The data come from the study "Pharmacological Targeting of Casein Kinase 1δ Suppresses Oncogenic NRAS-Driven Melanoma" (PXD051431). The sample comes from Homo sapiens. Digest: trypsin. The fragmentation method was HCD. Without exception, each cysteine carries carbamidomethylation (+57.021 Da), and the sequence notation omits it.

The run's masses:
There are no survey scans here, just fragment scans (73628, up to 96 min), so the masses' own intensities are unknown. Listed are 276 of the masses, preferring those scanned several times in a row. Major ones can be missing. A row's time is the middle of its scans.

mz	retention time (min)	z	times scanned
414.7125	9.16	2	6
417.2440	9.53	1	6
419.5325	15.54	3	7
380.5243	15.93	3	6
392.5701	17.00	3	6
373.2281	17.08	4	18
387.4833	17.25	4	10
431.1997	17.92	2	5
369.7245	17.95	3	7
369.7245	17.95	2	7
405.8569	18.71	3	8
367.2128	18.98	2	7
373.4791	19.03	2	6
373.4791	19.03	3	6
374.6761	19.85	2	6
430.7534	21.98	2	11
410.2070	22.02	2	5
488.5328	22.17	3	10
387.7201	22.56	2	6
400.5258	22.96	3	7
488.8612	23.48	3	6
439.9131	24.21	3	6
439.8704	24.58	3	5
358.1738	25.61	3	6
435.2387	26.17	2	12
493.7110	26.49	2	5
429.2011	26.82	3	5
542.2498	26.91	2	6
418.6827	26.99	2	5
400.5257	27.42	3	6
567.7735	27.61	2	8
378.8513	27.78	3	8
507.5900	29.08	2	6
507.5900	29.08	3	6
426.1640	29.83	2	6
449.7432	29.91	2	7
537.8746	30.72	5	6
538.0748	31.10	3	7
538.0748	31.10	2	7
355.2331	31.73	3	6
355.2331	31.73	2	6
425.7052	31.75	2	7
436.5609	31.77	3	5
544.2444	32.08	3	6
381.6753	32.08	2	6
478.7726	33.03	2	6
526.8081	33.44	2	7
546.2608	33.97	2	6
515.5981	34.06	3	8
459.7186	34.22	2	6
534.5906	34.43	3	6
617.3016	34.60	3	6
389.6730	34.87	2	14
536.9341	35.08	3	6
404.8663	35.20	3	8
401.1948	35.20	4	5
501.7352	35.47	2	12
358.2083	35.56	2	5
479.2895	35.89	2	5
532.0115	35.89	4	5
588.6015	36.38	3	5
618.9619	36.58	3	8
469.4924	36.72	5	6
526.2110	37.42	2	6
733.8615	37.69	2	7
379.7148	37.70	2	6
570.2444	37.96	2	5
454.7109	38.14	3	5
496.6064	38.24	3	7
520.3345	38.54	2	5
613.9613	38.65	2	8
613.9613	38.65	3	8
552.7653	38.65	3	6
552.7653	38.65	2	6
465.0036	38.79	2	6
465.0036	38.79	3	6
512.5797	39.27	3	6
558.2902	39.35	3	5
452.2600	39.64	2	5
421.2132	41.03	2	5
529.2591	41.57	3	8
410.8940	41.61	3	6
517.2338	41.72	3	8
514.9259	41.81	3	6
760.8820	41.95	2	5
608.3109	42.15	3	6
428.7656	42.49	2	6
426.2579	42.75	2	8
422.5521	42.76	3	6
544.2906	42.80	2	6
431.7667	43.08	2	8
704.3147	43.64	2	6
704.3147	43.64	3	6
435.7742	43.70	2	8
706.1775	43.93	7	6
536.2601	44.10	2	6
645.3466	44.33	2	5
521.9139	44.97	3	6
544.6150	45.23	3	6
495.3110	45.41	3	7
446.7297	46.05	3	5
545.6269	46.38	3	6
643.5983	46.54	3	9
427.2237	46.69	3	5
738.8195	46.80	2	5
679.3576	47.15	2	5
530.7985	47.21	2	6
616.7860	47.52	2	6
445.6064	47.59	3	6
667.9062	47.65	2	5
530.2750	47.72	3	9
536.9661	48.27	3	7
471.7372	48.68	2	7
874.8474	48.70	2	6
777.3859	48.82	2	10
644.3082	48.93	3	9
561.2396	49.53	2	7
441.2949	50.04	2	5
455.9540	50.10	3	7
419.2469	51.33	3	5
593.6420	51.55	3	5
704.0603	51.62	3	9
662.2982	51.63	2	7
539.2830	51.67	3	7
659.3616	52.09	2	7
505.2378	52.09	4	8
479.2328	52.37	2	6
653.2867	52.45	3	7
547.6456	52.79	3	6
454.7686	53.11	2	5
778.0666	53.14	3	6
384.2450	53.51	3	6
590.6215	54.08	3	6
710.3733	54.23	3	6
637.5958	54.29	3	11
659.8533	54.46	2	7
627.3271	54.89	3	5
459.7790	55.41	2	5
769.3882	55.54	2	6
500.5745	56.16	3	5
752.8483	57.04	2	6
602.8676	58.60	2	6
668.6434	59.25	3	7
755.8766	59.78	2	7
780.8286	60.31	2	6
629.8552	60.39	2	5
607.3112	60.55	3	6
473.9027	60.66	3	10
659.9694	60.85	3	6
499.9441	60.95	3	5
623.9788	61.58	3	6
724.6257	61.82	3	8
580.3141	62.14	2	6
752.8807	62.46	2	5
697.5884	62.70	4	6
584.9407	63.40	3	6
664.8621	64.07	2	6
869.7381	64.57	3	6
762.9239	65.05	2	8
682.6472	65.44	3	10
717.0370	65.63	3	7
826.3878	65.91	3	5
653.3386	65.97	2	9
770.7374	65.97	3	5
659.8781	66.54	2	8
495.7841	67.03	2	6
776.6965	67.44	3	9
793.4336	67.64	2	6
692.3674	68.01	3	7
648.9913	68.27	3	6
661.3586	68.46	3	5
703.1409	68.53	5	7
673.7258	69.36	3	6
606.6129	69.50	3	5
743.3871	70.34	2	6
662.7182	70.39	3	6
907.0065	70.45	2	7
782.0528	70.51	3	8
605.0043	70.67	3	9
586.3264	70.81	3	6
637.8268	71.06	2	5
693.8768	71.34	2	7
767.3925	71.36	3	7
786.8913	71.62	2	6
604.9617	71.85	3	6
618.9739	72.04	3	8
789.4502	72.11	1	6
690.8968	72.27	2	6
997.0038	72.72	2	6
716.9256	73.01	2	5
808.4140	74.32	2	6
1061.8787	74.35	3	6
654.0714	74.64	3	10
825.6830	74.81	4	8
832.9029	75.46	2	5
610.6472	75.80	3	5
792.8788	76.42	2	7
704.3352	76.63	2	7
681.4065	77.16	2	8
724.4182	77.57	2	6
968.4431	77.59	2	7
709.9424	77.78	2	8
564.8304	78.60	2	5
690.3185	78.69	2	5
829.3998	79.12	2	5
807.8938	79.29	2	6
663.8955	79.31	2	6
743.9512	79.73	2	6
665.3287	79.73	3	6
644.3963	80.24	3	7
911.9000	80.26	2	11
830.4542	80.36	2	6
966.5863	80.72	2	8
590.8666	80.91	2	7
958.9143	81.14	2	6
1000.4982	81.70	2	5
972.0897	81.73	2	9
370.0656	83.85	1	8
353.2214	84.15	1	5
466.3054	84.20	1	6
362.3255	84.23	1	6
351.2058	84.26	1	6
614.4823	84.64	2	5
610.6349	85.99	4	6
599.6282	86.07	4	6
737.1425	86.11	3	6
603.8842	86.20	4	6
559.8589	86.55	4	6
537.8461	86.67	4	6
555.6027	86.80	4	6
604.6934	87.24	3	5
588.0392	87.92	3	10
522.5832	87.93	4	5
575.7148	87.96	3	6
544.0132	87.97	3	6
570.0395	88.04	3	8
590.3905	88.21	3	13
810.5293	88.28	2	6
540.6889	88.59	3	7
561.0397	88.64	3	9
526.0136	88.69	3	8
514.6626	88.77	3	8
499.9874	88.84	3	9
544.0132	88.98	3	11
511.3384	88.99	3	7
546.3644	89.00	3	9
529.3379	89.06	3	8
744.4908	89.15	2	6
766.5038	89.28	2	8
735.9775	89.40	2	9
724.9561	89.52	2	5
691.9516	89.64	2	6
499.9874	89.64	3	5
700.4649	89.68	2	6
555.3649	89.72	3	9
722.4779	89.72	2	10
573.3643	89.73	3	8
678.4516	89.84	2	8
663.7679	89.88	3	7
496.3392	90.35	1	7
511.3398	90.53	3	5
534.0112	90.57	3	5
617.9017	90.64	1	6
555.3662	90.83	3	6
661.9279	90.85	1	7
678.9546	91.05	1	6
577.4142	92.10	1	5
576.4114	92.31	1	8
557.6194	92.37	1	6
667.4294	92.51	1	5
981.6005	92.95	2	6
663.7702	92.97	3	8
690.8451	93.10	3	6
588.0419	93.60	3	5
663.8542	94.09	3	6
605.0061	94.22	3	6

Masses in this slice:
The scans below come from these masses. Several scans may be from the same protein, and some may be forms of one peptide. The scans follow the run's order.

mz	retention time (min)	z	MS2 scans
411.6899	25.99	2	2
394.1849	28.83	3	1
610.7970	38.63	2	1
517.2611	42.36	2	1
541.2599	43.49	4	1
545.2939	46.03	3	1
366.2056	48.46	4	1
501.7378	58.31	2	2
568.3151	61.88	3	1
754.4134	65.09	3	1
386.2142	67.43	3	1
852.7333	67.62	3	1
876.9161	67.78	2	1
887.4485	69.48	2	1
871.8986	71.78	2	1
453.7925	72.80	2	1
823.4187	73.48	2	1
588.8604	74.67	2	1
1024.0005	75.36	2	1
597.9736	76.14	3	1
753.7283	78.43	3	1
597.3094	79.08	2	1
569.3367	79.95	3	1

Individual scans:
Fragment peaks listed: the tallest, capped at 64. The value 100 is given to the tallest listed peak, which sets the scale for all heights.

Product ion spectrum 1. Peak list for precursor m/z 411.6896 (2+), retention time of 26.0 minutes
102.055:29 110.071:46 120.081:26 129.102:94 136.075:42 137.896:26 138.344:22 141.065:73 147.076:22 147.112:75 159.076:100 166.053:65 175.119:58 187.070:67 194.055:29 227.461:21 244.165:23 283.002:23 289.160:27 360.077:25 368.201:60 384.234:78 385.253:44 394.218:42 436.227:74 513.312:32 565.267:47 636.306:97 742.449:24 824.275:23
ID: GEAEFNR - 99%
Peaks accounted for: 102.055 -> imm(E); 120.081 -> imm(F); 159.076 -> a2; 175.119 -> y1; 187.070 -> b2; 289.160 -> y2; 436.227 -> y3; 565.267 -> y4; 636.306 -> y5

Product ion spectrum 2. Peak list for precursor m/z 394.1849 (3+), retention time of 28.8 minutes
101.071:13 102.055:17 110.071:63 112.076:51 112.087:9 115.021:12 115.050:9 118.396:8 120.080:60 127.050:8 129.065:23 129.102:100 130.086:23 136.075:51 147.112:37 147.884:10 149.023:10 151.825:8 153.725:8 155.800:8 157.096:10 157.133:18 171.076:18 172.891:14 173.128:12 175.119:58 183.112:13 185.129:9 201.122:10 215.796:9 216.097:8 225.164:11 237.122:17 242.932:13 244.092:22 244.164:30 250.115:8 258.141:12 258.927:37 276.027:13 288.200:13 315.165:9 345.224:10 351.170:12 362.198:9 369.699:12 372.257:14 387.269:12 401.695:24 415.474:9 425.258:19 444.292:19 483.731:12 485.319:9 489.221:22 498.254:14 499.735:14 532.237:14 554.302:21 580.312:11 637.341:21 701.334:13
ID: TNYTM(+15.99)EHIR - 99%
Peaks accounted for: 102.055 -> imm(E); 110.071 -> imm(H); 112.087 -> imm(R-NH3); 136.075 -> imm(Y); 175.119 -> y1; 216.097 -> b2; 288.200 -> y2; 351.170 -> y5^2+; 401.695 -> y6^2+; 425.258 -> y3; 554.302 -> y4; 637.341 -> y5-CH4SO; 701.334 -> y5

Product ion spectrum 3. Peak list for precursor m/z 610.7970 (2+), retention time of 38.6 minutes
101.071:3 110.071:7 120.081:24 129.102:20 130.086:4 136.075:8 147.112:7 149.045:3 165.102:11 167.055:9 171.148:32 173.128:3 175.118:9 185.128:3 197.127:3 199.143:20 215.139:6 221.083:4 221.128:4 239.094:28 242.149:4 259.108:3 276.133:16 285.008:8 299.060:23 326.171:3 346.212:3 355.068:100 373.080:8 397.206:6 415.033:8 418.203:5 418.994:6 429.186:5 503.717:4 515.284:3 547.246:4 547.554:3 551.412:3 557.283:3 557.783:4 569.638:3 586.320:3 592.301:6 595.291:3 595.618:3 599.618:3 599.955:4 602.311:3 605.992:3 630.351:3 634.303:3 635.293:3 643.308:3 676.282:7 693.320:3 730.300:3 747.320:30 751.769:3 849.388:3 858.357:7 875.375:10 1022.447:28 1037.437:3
ID: VVFQAEEERN - 99%
Peaks accounted for: 101.071 -> imm(Q); 120.081 -> imm(F); 171.148 -> a2; 199.143 -> b2; 346.212 -> b3; 418.203 -> y3; 429.186 -> y7-H2O^2+; 547.246 -> y4; 676.282 -> y5; 730.300 -> y6-NH3; 747.320 -> y6; 858.357 -> y7-NH3; 875.375 -> y7; 1022.447 -> y8

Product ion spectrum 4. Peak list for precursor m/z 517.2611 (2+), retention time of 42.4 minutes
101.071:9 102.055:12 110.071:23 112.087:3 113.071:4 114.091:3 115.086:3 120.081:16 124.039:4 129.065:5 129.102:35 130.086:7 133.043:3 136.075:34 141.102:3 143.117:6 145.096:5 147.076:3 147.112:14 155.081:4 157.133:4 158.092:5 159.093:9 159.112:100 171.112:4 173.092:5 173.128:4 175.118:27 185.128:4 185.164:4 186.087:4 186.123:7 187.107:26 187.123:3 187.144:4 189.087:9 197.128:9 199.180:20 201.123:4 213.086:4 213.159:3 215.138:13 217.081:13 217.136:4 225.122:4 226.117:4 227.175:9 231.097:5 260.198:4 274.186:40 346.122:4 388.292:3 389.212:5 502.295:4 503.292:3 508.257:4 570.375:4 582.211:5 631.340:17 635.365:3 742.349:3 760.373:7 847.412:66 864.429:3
ID: SVSEELDVR - 99%
Peaks accounted for: 102.055 -> imm(E); 112.087 -> imm(R-NH3); 158.092 -> y1-NH3; 159.112 -> a2; 175.118 -> y1; 187.107 -> b2; 189.087 -> internal SE-CO; 217.081 -> internal SE; 274.186 -> y2; 346.122 -> internal SEE; 389.212 -> y3; 502.295 -> y4; 508.257 -> p-H2O^2+; 631.340 -> y5; 760.373 -> y6; 847.412 -> y7

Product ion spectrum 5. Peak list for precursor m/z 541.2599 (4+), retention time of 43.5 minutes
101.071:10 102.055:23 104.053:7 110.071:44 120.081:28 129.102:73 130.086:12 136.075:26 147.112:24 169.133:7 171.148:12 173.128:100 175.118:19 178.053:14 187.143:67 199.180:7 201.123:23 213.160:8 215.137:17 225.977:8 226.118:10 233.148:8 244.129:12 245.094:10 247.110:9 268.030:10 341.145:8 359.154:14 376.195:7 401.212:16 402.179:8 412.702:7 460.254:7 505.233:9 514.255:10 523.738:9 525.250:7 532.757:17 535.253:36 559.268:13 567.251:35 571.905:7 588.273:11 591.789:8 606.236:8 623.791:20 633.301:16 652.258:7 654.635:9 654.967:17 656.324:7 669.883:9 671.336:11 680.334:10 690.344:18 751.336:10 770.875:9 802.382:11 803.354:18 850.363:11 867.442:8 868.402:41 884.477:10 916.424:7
ID: SLDKDPM(+15.99)LLSGTHVM(+15.99)EGSGR - 99%
Peaks accounted for: 102.055 -> imm(E); 104.053 -> imm(M); 110.071 -> imm(H); 173.128 -> a2; 175.118 -> y1; 201.123 -> b2; 359.154 -> internal DKD; 376.195 -> y4; 402.179 -> b7^2+; 505.233 -> y5; 523.738 -> y10^2+; 535.253 -> y15^3+; 559.268 -> b5; 567.251 -> y11^2+; 588.273 -> y6-CH4SO; 591.789 -> y12-CH4SO^2+; 623.791 -> y12^2+; 654.635 -> y18^3+; 654.967 -> y18^3+ 13C; 656.324 -> b6; 671.336 -> y13-H2O^2+; 680.334 -> y13^2+; 751.336 -> y7; 802.382 -> y15^2+; 803.354 -> b7

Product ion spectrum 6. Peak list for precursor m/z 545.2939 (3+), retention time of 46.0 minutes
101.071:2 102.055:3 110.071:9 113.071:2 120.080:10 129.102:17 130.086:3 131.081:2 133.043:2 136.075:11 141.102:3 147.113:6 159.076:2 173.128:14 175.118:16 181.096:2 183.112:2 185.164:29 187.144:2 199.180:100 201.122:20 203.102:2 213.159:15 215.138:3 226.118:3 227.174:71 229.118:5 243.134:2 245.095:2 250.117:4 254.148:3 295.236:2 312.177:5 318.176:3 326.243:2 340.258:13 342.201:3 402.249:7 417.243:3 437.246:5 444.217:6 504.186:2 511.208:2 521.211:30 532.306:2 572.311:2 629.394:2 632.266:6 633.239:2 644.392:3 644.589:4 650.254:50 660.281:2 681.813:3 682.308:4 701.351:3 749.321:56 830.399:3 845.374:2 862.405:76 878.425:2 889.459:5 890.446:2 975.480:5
ID: TERGSDVIIMLVGNK selected as M+2 - 35%; alternatively other - 65%
Peaks accounted for: 102.055 -> imm(E); 129.102 -> y1-H2O; 130.086 -> y1-NH3; 131.081 -> y2^2+; 147.113 -> y1; 203.102 -> a2; 318.176 -> y3; 417.243 -> y4; 444.217 -> b4

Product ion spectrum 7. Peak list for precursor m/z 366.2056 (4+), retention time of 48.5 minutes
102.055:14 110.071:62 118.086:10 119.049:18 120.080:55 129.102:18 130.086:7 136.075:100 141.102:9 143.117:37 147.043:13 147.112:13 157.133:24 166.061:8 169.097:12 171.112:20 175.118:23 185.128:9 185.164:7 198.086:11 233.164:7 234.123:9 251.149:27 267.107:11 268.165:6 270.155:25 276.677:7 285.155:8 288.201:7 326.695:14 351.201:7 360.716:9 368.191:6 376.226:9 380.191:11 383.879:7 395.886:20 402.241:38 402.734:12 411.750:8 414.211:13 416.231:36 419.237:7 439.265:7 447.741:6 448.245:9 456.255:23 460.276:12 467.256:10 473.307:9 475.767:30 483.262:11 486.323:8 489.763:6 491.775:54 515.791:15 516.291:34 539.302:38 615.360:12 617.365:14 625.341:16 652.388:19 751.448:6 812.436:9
ID: YLHEPAVLHNLR - 99%
Peaks accounted for: 102.055 -> imm(E); 110.071 -> imm(H); 136.075 -> imm(Y); 175.118 -> y1; 268.165 -> internal PAV; 270.155 -> y4^2+; 288.201 -> y2; 326.695 -> y5^2+; 376.226 -> y6^2+; 380.191 -> internal LHE; 395.886 -> y10^3+; 402.241 -> y3; 411.750 -> y7^2+; 414.211 -> b3; 460.276 -> y8^2+; 515.791 -> y9-H2O^2+; 516.291 -> y9-NH3^2+; 539.302 -> y4; 652.388 -> y5; 751.448 -> y6

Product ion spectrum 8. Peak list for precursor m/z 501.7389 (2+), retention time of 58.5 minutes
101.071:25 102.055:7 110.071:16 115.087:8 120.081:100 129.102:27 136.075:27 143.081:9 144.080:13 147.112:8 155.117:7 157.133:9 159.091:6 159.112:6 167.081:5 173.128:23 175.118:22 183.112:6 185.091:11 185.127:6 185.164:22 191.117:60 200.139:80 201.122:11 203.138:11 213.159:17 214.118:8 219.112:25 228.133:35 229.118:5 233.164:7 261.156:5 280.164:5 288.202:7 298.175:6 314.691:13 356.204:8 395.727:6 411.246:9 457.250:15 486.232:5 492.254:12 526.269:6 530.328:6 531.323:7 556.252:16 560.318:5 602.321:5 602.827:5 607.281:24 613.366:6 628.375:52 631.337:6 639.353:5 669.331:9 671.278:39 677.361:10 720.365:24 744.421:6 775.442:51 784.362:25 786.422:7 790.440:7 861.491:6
ID: AFIDFM(+15.99)SR - 99%
Peaks accounted for: 120.081 -> imm(F); 175.118 -> y1; 191.117 -> a2; 219.112 -> b2; 492.254 -> y4-CH4SO; 556.252 -> y4; 607.281 -> y5-CH4SO; 671.278 -> y5; 720.365 -> y6-CH4SO; 784.362 -> y6

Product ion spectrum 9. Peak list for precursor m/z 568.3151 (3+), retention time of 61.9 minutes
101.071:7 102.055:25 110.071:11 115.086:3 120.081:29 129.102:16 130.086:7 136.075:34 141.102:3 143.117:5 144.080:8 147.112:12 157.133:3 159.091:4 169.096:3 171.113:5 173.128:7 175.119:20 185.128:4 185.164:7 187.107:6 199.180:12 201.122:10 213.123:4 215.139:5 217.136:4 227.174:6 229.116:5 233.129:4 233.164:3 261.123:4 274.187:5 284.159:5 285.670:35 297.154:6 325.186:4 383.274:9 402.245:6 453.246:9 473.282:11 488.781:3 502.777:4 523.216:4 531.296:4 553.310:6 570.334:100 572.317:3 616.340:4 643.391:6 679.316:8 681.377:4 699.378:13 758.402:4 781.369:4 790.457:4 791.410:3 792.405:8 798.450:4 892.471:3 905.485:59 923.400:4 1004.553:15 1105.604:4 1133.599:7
ID: ILRPYFDVEPAQVR - 99%
Peaks accounted for: 101.071 -> imm(Q); 102.055 -> imm(E); 120.081 -> imm(F); 136.075 -> imm(Y); 141.102 -> internal PA-CO; 169.096 -> internal PA; 175.119 -> y1; 199.180 -> a2; 201.122 -> internal VE-CO; 227.174 -> b2; 229.116 -> internal VE; 233.129 -> internal PY-CO; 261.123 -> internal PY; 274.187 -> y2; 285.670 -> y5^2+; 297.154 -> internal PAQ; 383.274 -> b3; 402.245 -> y3; 453.246 -> b7^2+; 473.282 -> y4; 502.777 -> b8^2+; 523.216 -> internal PYFD; 553.310 -> y5-NH3; 570.334 -> y5; 643.391 -> b5; 699.378 -> y6; 790.457 -> b6; 798.450 -> y7; 905.485 -> b7; 1004.553 -> b8; 1105.604 -> a9; 1133.599 -> b9

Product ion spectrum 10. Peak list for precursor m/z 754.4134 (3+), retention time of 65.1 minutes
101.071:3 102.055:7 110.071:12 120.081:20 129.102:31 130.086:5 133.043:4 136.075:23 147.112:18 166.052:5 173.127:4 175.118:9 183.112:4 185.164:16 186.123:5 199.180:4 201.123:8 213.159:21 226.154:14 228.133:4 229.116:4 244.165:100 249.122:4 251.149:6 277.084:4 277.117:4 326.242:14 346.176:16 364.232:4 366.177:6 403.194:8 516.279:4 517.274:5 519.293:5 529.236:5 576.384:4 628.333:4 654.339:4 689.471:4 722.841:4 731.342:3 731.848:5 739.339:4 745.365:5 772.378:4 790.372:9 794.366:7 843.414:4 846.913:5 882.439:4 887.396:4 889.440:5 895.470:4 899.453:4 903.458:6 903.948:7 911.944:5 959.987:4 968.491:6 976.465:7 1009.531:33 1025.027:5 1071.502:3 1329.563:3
ID: VLLLHLEEGKDLEYHLDPK - 90%
Peaks accounted for: 102.055 -> imm(E); 110.071 -> imm(H); 129.102 -> y1-H2O; 130.086 -> y1-NH3; 136.075 -> imm(Y); 147.112 -> y1; 185.164 -> a2; 186.123 -> internal GK; 201.123 -> internal DL-CO; 213.159 -> b2; 226.154 -> y2-H2O; 229.116 -> internal DL; 244.165 -> y2; 251.149 -> internal LH; 326.242 -> b3; 364.232 -> internal LLH; 366.177 -> internal HLD; 529.236 -> internal YHLD; 576.384 -> b5; 689.471 -> b6; 843.414 -> y14^2+; 895.470 -> b15^2+; 911.944 -> y15^2+; 959.987 -> y16-NH3^2+; 968.491 -> y16^2+; 1009.531 -> b17^2+; 1025.027 -> y17^2+

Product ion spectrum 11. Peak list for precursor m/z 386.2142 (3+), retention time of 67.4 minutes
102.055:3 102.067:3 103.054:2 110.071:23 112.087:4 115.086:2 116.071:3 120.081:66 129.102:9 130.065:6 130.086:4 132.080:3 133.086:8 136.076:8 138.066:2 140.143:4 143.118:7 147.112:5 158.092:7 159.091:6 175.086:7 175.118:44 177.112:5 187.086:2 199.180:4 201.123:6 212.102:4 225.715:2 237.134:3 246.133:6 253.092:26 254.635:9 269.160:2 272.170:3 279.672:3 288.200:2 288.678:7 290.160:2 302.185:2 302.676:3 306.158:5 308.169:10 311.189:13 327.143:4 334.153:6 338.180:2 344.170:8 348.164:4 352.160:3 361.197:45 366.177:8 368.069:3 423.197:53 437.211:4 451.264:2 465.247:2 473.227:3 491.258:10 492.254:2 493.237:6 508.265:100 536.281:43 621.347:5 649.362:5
ID: AVHDLIFWR - 99%
Peaks accounted for: 110.071 -> imm(H); 112.087 -> imm(R-NH3); 120.081 -> imm(F); 143.118 -> a2; 158.092 -> y1-NH3; 159.091 -> imm(W); 175.118 -> y1; 212.102 -> b4^2+; 237.134 -> internal VH; 253.092 -> internal HD; 254.635 -> y3^2+; 290.160 -> b3-H2O; 306.158 -> internal FW-CO; 308.169 -> b3; 334.153 -> internal FW; 344.170 -> y2-NH3; 352.160 -> internal VHD; 361.197 -> y2; 366.177 -> internal HDL; 423.197 -> b4; 465.247 -> internal VHDL; 508.265 -> y3; 536.281 -> b5; 621.347 -> y4; 649.362 -> b6

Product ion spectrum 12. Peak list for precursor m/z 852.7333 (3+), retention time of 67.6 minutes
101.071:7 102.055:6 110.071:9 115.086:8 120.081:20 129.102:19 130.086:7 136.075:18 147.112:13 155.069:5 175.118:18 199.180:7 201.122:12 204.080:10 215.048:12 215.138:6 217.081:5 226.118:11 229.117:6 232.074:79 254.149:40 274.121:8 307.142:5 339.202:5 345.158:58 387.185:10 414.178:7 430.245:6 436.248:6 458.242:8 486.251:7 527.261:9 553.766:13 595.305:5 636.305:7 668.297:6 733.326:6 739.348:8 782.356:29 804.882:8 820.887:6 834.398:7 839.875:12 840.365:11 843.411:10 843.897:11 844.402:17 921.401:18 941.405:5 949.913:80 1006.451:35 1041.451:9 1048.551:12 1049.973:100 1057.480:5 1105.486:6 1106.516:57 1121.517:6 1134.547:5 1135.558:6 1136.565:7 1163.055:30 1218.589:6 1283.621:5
ID: ACLISLGYDVENDRQGEAEFNR - 99%
Peaks accounted for: 101.071 -> imm(Q); 102.055 -> imm(E); 120.081 -> imm(F); 136.075 -> imm(Y); 175.118 -> y1; 201.122 -> internal IS; 204.080 -> a2; 229.117 -> internal VE; 232.074 -> b2; 274.121 -> internal CL; 345.158 -> b3; 430.245 -> a4; 458.242 -> b4; 527.261 -> b5-H2O; 553.766 -> y9^2+; 636.305 -> y5; 668.297 -> y11^2+; 782.356 -> y13^2+; 839.875 -> y14^2+; 921.401 -> y15^2+; 941.405 -> y16-NH3^2+; 949.913 -> y16^2+; 1006.451 -> y17^2+; 1041.451 -> y18-NH3^2+; 1049.973 -> y18^2+; 1106.516 -> y9; 1163.055 -> y20^2+

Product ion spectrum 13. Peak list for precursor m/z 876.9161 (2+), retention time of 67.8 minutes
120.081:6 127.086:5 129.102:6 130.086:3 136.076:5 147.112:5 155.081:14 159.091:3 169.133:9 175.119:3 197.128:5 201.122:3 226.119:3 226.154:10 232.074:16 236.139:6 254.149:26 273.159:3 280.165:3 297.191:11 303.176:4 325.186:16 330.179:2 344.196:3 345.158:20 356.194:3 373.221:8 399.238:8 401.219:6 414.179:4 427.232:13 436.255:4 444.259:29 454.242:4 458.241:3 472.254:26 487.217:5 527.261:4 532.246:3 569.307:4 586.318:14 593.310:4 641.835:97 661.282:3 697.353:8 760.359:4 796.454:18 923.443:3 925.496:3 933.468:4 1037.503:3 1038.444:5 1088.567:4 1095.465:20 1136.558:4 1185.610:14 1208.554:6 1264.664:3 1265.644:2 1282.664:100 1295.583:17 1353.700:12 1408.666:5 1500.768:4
Compared with scan 12, the neutral mass is about 803.36 Da lighter. The peaks in common include that scan's b2, b3 and b4.
ID: ACLISLGYDVENDRQ - 99%
Peaks accounted for: 136.076 -> imm(Y); 232.074 -> b2; 303.176 -> y2; 345.158 -> b3; 458.241 -> b4; 527.261 -> b5-H2O; 532.246 -> y4; 661.282 -> y5; 760.359 -> y6; 1038.444 -> y8; 1095.465 -> y9; 1208.554 -> y10; 1295.583 -> y11; 1408.666 -> y12

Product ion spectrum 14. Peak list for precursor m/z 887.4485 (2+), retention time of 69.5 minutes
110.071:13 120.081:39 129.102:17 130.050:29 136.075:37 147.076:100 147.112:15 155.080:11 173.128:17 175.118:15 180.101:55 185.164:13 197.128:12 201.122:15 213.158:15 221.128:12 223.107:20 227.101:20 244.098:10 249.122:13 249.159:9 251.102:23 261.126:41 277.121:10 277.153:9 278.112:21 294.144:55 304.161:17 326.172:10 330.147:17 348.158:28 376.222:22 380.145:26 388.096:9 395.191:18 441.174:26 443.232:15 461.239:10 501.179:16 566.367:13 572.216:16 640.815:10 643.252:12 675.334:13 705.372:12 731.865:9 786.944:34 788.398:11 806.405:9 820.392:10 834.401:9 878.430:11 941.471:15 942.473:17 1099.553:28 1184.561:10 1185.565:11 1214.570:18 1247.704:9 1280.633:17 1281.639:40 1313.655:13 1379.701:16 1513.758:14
ID: IM(+15.99)SLVDPNHSGLVTFQ - 99%
Peaks accounted for: 110.071 -> imm(H); 120.081 -> imm(F); 130.050 -> y1-NH3; 147.076 -> y1; 173.128 -> internal SL-CO; 185.164 -> internal LV-CO; 197.128 -> b2-CH4SO; 201.122 -> internal SL; 213.158 -> internal LV; 221.128 -> internal TF-CO; 249.122 -> internal TF; 261.126 -> b2; 277.121 -> y2-NH3; 294.144 -> y2; 330.147 -> b3-H2O; 348.158 -> b3; 395.191 -> y3; 443.232 -> b4-H2O; 461.239 -> b4; 640.815 -> b12^2+; 675.334 -> b6; 731.865 -> b14-H2O^2+; 878.430 -> p-H2O^2+; 1099.553 -> y10; 1214.570 -> y11; 1280.633 -> b12; 1313.655 -> y12; 1379.701 -> b13; 1513.758 -> y14

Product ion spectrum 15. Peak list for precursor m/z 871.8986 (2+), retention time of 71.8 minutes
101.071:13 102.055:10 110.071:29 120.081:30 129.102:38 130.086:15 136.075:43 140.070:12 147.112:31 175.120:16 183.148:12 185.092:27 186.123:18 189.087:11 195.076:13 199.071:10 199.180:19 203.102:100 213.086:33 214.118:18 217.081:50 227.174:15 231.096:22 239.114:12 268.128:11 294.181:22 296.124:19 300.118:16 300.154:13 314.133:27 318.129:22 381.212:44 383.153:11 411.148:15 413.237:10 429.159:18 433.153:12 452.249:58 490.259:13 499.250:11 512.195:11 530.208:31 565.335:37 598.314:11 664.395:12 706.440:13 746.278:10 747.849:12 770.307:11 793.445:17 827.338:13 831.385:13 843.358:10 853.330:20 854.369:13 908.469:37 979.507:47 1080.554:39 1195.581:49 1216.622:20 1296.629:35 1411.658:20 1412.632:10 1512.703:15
ID: ETTDTDTADQ(+0.98)VIASFK - 99%
Peaks accounted for: 102.055 -> a1; 120.081 -> imm(F); 129.102 -> y1-H2O; 130.086 -> y1-NH3; 147.112 -> y1; 189.087 -> internal TD-CO; 199.071 -> internal TD-H2O; 203.102 -> a2; 213.086 -> b2-H2O; 217.081 -> internal TD; 231.096 -> b2; 294.181 -> y2; 300.118 -> internal TTD-H2O; 314.133 -> b3-H2O; 318.129 -> internal TTD; 381.212 -> y3; 413.237 -> internal Q(+0.98)VIA; 429.159 -> b4-H2O; 433.153 -> internal TDTD; 452.249 -> y4; 490.259 -> y9^2+; 530.208 -> b5-H2O; 565.335 -> y5; 664.395 -> y6; 746.278 -> b7-H2O; 747.849 -> y14-H2O^2+; 793.445 -> y7; 908.469 -> y8; 979.507 -> y9; 1080.554 -> y10; 1195.581 -> y11; 1296.629 -> y12; 1411.658 -> y13; 1512.703 -> y14

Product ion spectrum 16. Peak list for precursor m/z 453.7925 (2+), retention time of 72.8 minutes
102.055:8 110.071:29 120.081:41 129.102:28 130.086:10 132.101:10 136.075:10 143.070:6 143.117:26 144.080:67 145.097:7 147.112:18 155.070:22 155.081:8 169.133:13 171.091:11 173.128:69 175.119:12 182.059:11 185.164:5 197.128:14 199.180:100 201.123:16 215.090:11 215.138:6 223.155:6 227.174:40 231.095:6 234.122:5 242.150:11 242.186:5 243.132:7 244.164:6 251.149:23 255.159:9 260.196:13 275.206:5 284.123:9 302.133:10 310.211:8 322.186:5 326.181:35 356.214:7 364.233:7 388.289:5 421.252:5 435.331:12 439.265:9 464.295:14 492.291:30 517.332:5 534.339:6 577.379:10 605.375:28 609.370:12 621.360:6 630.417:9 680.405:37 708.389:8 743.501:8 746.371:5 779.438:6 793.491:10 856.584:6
ID: ILAGILHLG - 99%
Peaks accounted for: 110.071 -> imm(H); 199.180 -> a2; 227.174 -> b2; 242.150 -> internal LAG; 326.181 -> y3; 364.233 -> internal ILH; 421.252 -> y4-H2O; 439.265 -> y4; 609.370 -> y6; 680.405 -> y7; 793.491 -> y8

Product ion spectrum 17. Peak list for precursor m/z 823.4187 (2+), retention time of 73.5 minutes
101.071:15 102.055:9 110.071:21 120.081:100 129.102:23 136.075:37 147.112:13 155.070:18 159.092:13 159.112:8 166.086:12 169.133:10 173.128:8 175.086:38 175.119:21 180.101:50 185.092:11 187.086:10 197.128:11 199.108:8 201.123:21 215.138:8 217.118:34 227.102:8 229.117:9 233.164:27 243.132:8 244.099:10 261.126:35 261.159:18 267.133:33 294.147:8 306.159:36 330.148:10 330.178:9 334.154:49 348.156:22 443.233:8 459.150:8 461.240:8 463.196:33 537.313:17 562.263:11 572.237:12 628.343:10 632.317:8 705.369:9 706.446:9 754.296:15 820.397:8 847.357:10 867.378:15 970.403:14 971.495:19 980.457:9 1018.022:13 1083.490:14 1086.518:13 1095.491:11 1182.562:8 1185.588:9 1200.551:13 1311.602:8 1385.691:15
Against scan 14, the neutral mass is about 128.06 Da lighter. The peaks in common include that scan's b2, b3 and b4. Shifted by that mass: that scan's y2 to 166.086 (y1 here), y3 to 267.133 (y2 here), y10 to 971.495 (y9 here), y11 to 1086.518 (y10 here), y12 to 1185.588 (y11 here).
ID: IM(+15.99)SLVDPNHSGLVTF - 99%
Peaks accounted for: 110.071 -> imm(H); 120.081 -> imm(F); 166.086 -> y1; 197.128 -> b2-CH4SO; 261.126 -> b2; 267.133 -> y2; 330.148 -> b3-H2O; 348.156 -> b3; 443.233 -> b4-H2O; 461.240 -> b4; 971.495 -> y9; 1086.518 -> y10; 1185.588 -> y11; 1385.691 -> y13

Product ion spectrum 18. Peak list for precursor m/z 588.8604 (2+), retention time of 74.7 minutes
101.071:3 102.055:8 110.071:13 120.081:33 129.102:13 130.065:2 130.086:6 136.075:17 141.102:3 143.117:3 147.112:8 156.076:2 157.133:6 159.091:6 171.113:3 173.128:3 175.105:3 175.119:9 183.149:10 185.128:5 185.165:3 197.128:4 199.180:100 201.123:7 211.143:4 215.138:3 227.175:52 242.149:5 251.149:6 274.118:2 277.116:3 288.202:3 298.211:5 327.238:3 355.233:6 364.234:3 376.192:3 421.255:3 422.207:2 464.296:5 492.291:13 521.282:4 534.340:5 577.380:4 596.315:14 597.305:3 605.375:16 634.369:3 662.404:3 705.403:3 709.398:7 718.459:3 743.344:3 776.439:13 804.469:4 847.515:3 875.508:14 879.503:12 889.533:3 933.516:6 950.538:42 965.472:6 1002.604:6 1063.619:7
Compared with scan 16, the neutral mass is about 270.14 Da heavier. Recurring here: scan 16's b2. Shifted by that mass: that scan's y3 to 596.315 (y6 here), y4 to 709.398 (y7 here), y6 to 879.503 (y9 here), y7 to 950.538 (y10 here), y8 to 1063.619 (y11 here).
ID: ILAGILHLGNVG - 99%
Peaks accounted for: 110.071 -> imm(H); 143.117 -> internal GI-CO; 157.133 -> internal LA-CO; 171.113 -> internal GI; 175.105 -> y2; 185.128 -> internal LA; 199.180 -> a2; 227.175 -> b2; 242.149 -> internal LAG; 251.149 -> internal LH; 298.211 -> b3; 327.238 -> a4; 355.233 -> b4; 364.234 -> internal ILH; 421.255 -> internal GILH; 596.315 -> y6; 709.398 -> y7; 718.459 -> b7; 879.503 -> y9; 933.516 -> y10-NH3; 950.538 -> y10; 1002.604 -> b10; 1063.619 -> y11

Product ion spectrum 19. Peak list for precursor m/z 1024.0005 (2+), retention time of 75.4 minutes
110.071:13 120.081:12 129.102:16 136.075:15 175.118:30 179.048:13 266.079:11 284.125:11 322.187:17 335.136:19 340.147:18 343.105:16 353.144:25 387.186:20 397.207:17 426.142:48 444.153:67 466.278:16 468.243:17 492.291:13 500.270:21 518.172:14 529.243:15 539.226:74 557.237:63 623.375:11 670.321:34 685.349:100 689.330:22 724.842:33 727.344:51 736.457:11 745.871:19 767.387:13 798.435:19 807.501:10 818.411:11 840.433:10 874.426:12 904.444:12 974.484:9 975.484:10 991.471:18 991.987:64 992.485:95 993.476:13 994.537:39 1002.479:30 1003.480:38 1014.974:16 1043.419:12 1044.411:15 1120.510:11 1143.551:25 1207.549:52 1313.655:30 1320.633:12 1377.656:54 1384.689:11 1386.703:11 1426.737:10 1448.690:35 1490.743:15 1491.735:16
ID: (-17.03)-QACTLLGISESHQM(+15.99)GIFR - 90%
Peaks accounted for: 110.071 -> imm(H); 120.081 -> imm(F); 175.118 -> y1; 322.187 -> y2; 343.105 -> b3; 387.186 -> internal GISE; 426.142 -> b4-H2O; 444.153 -> b4; 492.291 -> y4; 529.243 -> a5; 539.226 -> b5-H2O; 557.237 -> b5; 670.321 -> b6; 689.330 -> y12^2+; 727.344 -> b7; 745.871 -> y13^2+; 767.387 -> y6; 840.433 -> b8; 904.444 -> y7; 991.471 -> y8; 991.987 -> p-CH4SO^2+; 992.485 -> p-CH4SO^2+ 13C; 1014.974 -> p-H2O^2+; 1120.510 -> y9; 1143.551 -> y10-CH4SO; 1207.549 -> y10; 1313.655 -> y12-CH4SO; 1320.633 -> y11; 1377.656 -> y12; 1426.737 -> y13-CH4SO; 1490.743 -> y13; 1491.735 -> y13 13C

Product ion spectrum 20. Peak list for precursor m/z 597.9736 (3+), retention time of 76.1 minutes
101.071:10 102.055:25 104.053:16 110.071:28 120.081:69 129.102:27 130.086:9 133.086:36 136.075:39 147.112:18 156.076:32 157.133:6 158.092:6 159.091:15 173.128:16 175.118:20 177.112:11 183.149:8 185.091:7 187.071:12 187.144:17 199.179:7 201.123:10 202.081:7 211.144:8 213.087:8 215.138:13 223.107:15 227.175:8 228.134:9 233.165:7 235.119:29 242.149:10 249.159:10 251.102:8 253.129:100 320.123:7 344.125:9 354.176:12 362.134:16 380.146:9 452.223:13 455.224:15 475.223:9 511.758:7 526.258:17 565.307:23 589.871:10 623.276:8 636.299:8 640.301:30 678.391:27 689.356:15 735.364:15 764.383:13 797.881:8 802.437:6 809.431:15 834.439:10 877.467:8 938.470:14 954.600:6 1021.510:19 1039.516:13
ID: NSLHLLMETLNATTPH - 99%
Peaks accounted for: 102.055 -> imm(E); 104.053 -> imm(M); 110.071 -> imm(H); 156.076 -> y1; 202.081 -> b2; 235.119 -> y2-H2O; 253.129 -> y2; 344.125 -> internal MET-H2O; 354.176 -> y3; 362.134 -> internal MET; 452.223 -> b4; 455.224 -> y4; 475.223 -> internal LMET; 526.258 -> y5; 565.307 -> b5; 623.276 -> y6-NH3; 640.301 -> y6; 678.391 -> b6; 809.431 -> b7; 938.470 -> b8; 1021.510 -> b9-H2O; 1039.516 -> b9

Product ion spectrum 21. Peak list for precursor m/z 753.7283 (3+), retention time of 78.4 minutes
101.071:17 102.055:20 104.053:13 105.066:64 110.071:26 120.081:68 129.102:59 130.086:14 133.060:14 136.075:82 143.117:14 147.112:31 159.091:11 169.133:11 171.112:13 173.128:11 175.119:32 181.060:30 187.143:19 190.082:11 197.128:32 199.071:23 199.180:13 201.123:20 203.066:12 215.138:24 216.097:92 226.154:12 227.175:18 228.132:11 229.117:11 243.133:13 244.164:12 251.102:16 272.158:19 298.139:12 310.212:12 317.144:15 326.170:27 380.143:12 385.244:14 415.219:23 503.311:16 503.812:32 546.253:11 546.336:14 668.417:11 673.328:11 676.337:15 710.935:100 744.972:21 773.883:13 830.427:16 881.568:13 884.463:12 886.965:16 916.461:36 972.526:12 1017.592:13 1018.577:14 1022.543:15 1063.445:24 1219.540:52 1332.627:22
ID: SQTGIILTLLGVNEDDEGEKK - 90%
Peaks accounted for: 101.071 -> imm(Q); 102.055 -> imm(E); 129.102 -> y1-H2O; 130.086 -> y1-NH3; 147.112 -> y1; 199.071 -> b2-NH3; 216.097 -> b2; 272.158 -> internal TGI; 317.144 -> b3; 385.244 -> internal TGII; 773.883 -> y14^2+; 830.427 -> y15^2+; 886.965 -> y16^2+; 1022.543 -> y19^2+; 1063.445 -> y9; 1219.540 -> y11; 1332.627 -> y12

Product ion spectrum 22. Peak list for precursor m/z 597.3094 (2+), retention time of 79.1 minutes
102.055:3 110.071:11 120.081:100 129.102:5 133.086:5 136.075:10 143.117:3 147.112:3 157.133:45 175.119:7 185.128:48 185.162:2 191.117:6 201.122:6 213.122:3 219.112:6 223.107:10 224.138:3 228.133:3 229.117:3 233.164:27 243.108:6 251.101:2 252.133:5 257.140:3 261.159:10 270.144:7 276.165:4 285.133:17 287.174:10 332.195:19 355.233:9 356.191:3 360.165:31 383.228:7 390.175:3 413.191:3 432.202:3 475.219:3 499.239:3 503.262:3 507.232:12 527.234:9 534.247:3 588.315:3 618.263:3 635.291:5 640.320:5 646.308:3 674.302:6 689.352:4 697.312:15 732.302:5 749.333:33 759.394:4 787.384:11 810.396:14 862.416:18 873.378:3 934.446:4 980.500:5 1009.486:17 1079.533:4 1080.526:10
ID: LAFLNQFHFG - 99%
Peaks accounted for: 110.071 -> imm(H); 120.081 -> imm(F); 157.133 -> a2; 185.128 -> b2; 191.117 -> internal AF-CO; 219.112 -> internal AF; 223.107 -> y2; 228.133 -> internal LN; 233.164 -> internal FL-CO; 243.108 -> internal NQ; 257.140 -> internal FH-CO; 261.159 -> internal FL; 285.133 -> internal FH; 332.195 -> b3; 356.191 -> internal LNQ; 360.165 -> y3; 390.175 -> internal NQF; 413.191 -> internal QFH; 432.202 -> internal FHF; 503.262 -> internal FLNQ; 507.232 -> y4; 527.234 -> internal NQFH; 618.263 -> y5-NH3; 635.291 -> y5; 732.302 -> y6-NH3; 749.333 -> y6; 862.416 -> y7; 1009.486 -> y8; 1080.526 -> y9

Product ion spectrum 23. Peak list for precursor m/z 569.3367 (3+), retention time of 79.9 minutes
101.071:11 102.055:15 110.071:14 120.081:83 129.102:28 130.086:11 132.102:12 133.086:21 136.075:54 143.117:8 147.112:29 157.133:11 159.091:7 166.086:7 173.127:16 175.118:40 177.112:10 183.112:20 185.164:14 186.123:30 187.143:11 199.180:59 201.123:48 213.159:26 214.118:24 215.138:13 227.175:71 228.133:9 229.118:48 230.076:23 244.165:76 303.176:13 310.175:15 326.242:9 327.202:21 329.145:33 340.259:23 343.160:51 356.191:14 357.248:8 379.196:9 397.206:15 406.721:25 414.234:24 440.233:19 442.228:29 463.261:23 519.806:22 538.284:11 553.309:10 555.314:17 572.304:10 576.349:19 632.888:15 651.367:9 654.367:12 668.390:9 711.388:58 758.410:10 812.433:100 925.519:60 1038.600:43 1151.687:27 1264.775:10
ID: IDNVILLITGTLHQR - 99%
Peaks accounted for: 101.071 -> imm(Q); 110.071 -> imm(H); 175.118 -> y1; 185.164 -> internal VI-CO; 186.123 -> internal NV-CO; 187.143 -> internal IT-CO; 199.180 -> internal IL-CO; 201.123 -> a2; 213.159 -> internal VI; 214.118 -> internal NV; 215.138 -> internal IT; 227.175 -> internal IL; 229.118 -> b2; 230.076 -> internal DN; 303.176 -> y2; 326.242 -> internal VIL; 327.202 -> internal NVI; 329.145 -> internal DNV; 340.259 -> internal ILL; 343.160 -> b3; 406.721 -> y7^2+; 414.234 -> a4; 440.233 -> y3; 442.228 -> b4; 463.261 -> y8^2+; 519.806 -> y9^2+; 538.284 -> b5-NH3; 555.314 -> b5; 576.349 -> y10^2+; 632.888 -> y11^2+; 651.367 -> b6-NH3; 654.367 -> y5; 668.390 -> b6; 711.388 -> y6; 812.433 -> y7; 925.519 -> y8; 1038.600 -> y9; 1151.687 -> y10; 1264.775 -> y11

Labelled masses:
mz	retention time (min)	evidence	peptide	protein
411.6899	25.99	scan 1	GEAEFNR	ACTN4
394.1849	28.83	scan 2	TNYTM(+15.99)EHIR	ACTN4 (or a close relative)
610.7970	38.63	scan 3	VVFQAEEERN	MYO5A
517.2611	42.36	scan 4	SVSEELDVR	MYO5A
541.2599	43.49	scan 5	SLDKDPM(+15.99)LLSGTHVM(+15.99)EGSGR	ATP2B4
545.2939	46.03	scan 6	TERGSDVIIMLVGNK selected as M+2 (only a guess)	RAB6A (or a close relative), if the peptide is right
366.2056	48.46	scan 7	YLHEPAVLHNLR	MYO5A (or a close relative)
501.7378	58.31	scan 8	AFIDFM(+15.99)SR	ACTN4 (or a close relative)
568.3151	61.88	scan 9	ILRPYFDVEPAQVR	YIPF3
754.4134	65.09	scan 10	VLLLHLEEGKDLEYHLDPK	MYO5A
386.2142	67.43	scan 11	AVHDLIFWR	RTN3 (or a close relative)
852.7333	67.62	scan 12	ACLISLGYDVENDRQGEAEFNR	ACTN4
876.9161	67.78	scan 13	ACLISLGYDVENDRQ	ACTN4
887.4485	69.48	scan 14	IM(+15.99)SLVDPNHSGLVTFQ	ACTN4
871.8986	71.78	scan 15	ETTDTDTADQ(+0.98)VIASFK	ACTN4
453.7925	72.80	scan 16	ILAGILHLG	MYO5A (or a close relative)
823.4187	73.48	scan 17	IM(+15.99)SLVDPNHSGLVTF	ACTN4
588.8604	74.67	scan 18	ILAGILHLGNVG	MYO5A
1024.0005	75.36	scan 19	(-17.03)-QACTLLGISESHQM(+15.99)GIFR	MYO5A
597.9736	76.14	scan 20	NSLHLLMETLNATTPH	MYO5A
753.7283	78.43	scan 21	SQTGIILTLLGVNEDDEGEKK	ATP2B4
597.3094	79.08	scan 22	LAFLNQFHFG	ATP6V0D1
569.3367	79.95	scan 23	IDNVILLITGTLHQR	ATP6V0D1

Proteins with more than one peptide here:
- Scans 1, 2, 8, 12, 13, 14, 15 and 17: 8 peptides of Alpha-actinin-4 (ACTN4, O43707). These scans cover residues 725-733 and 792-853 of its 911 residues. 2 of the peptides could also come from a close relative.
- Scans 3, 4, 7, 10, 16, 18, 19 and 20: 8 peptides of Unconventional myosin-Va (MYO5A, Q9Y4I1). These scans cover residues 37-55, 79-90, 249-258, 310-339, 641-656 and 1254-1262 of its 1855 residues. 2 of the peptides could also come from a close relative.
- Scans 5 and 21: 2 peptides of Plasma membrane calcium-transporting ATPase 4 (ATP2B4, P23634). These scans cover residues 249-268 and 278-298 of its 1241 residues.
- Scans 22 and 23: 2 peptides of V-type proton ATPase subunit d 1 (ATP6V0D1, P61421). These scans cover residues 106-120 and 304-313 of its 351 residues.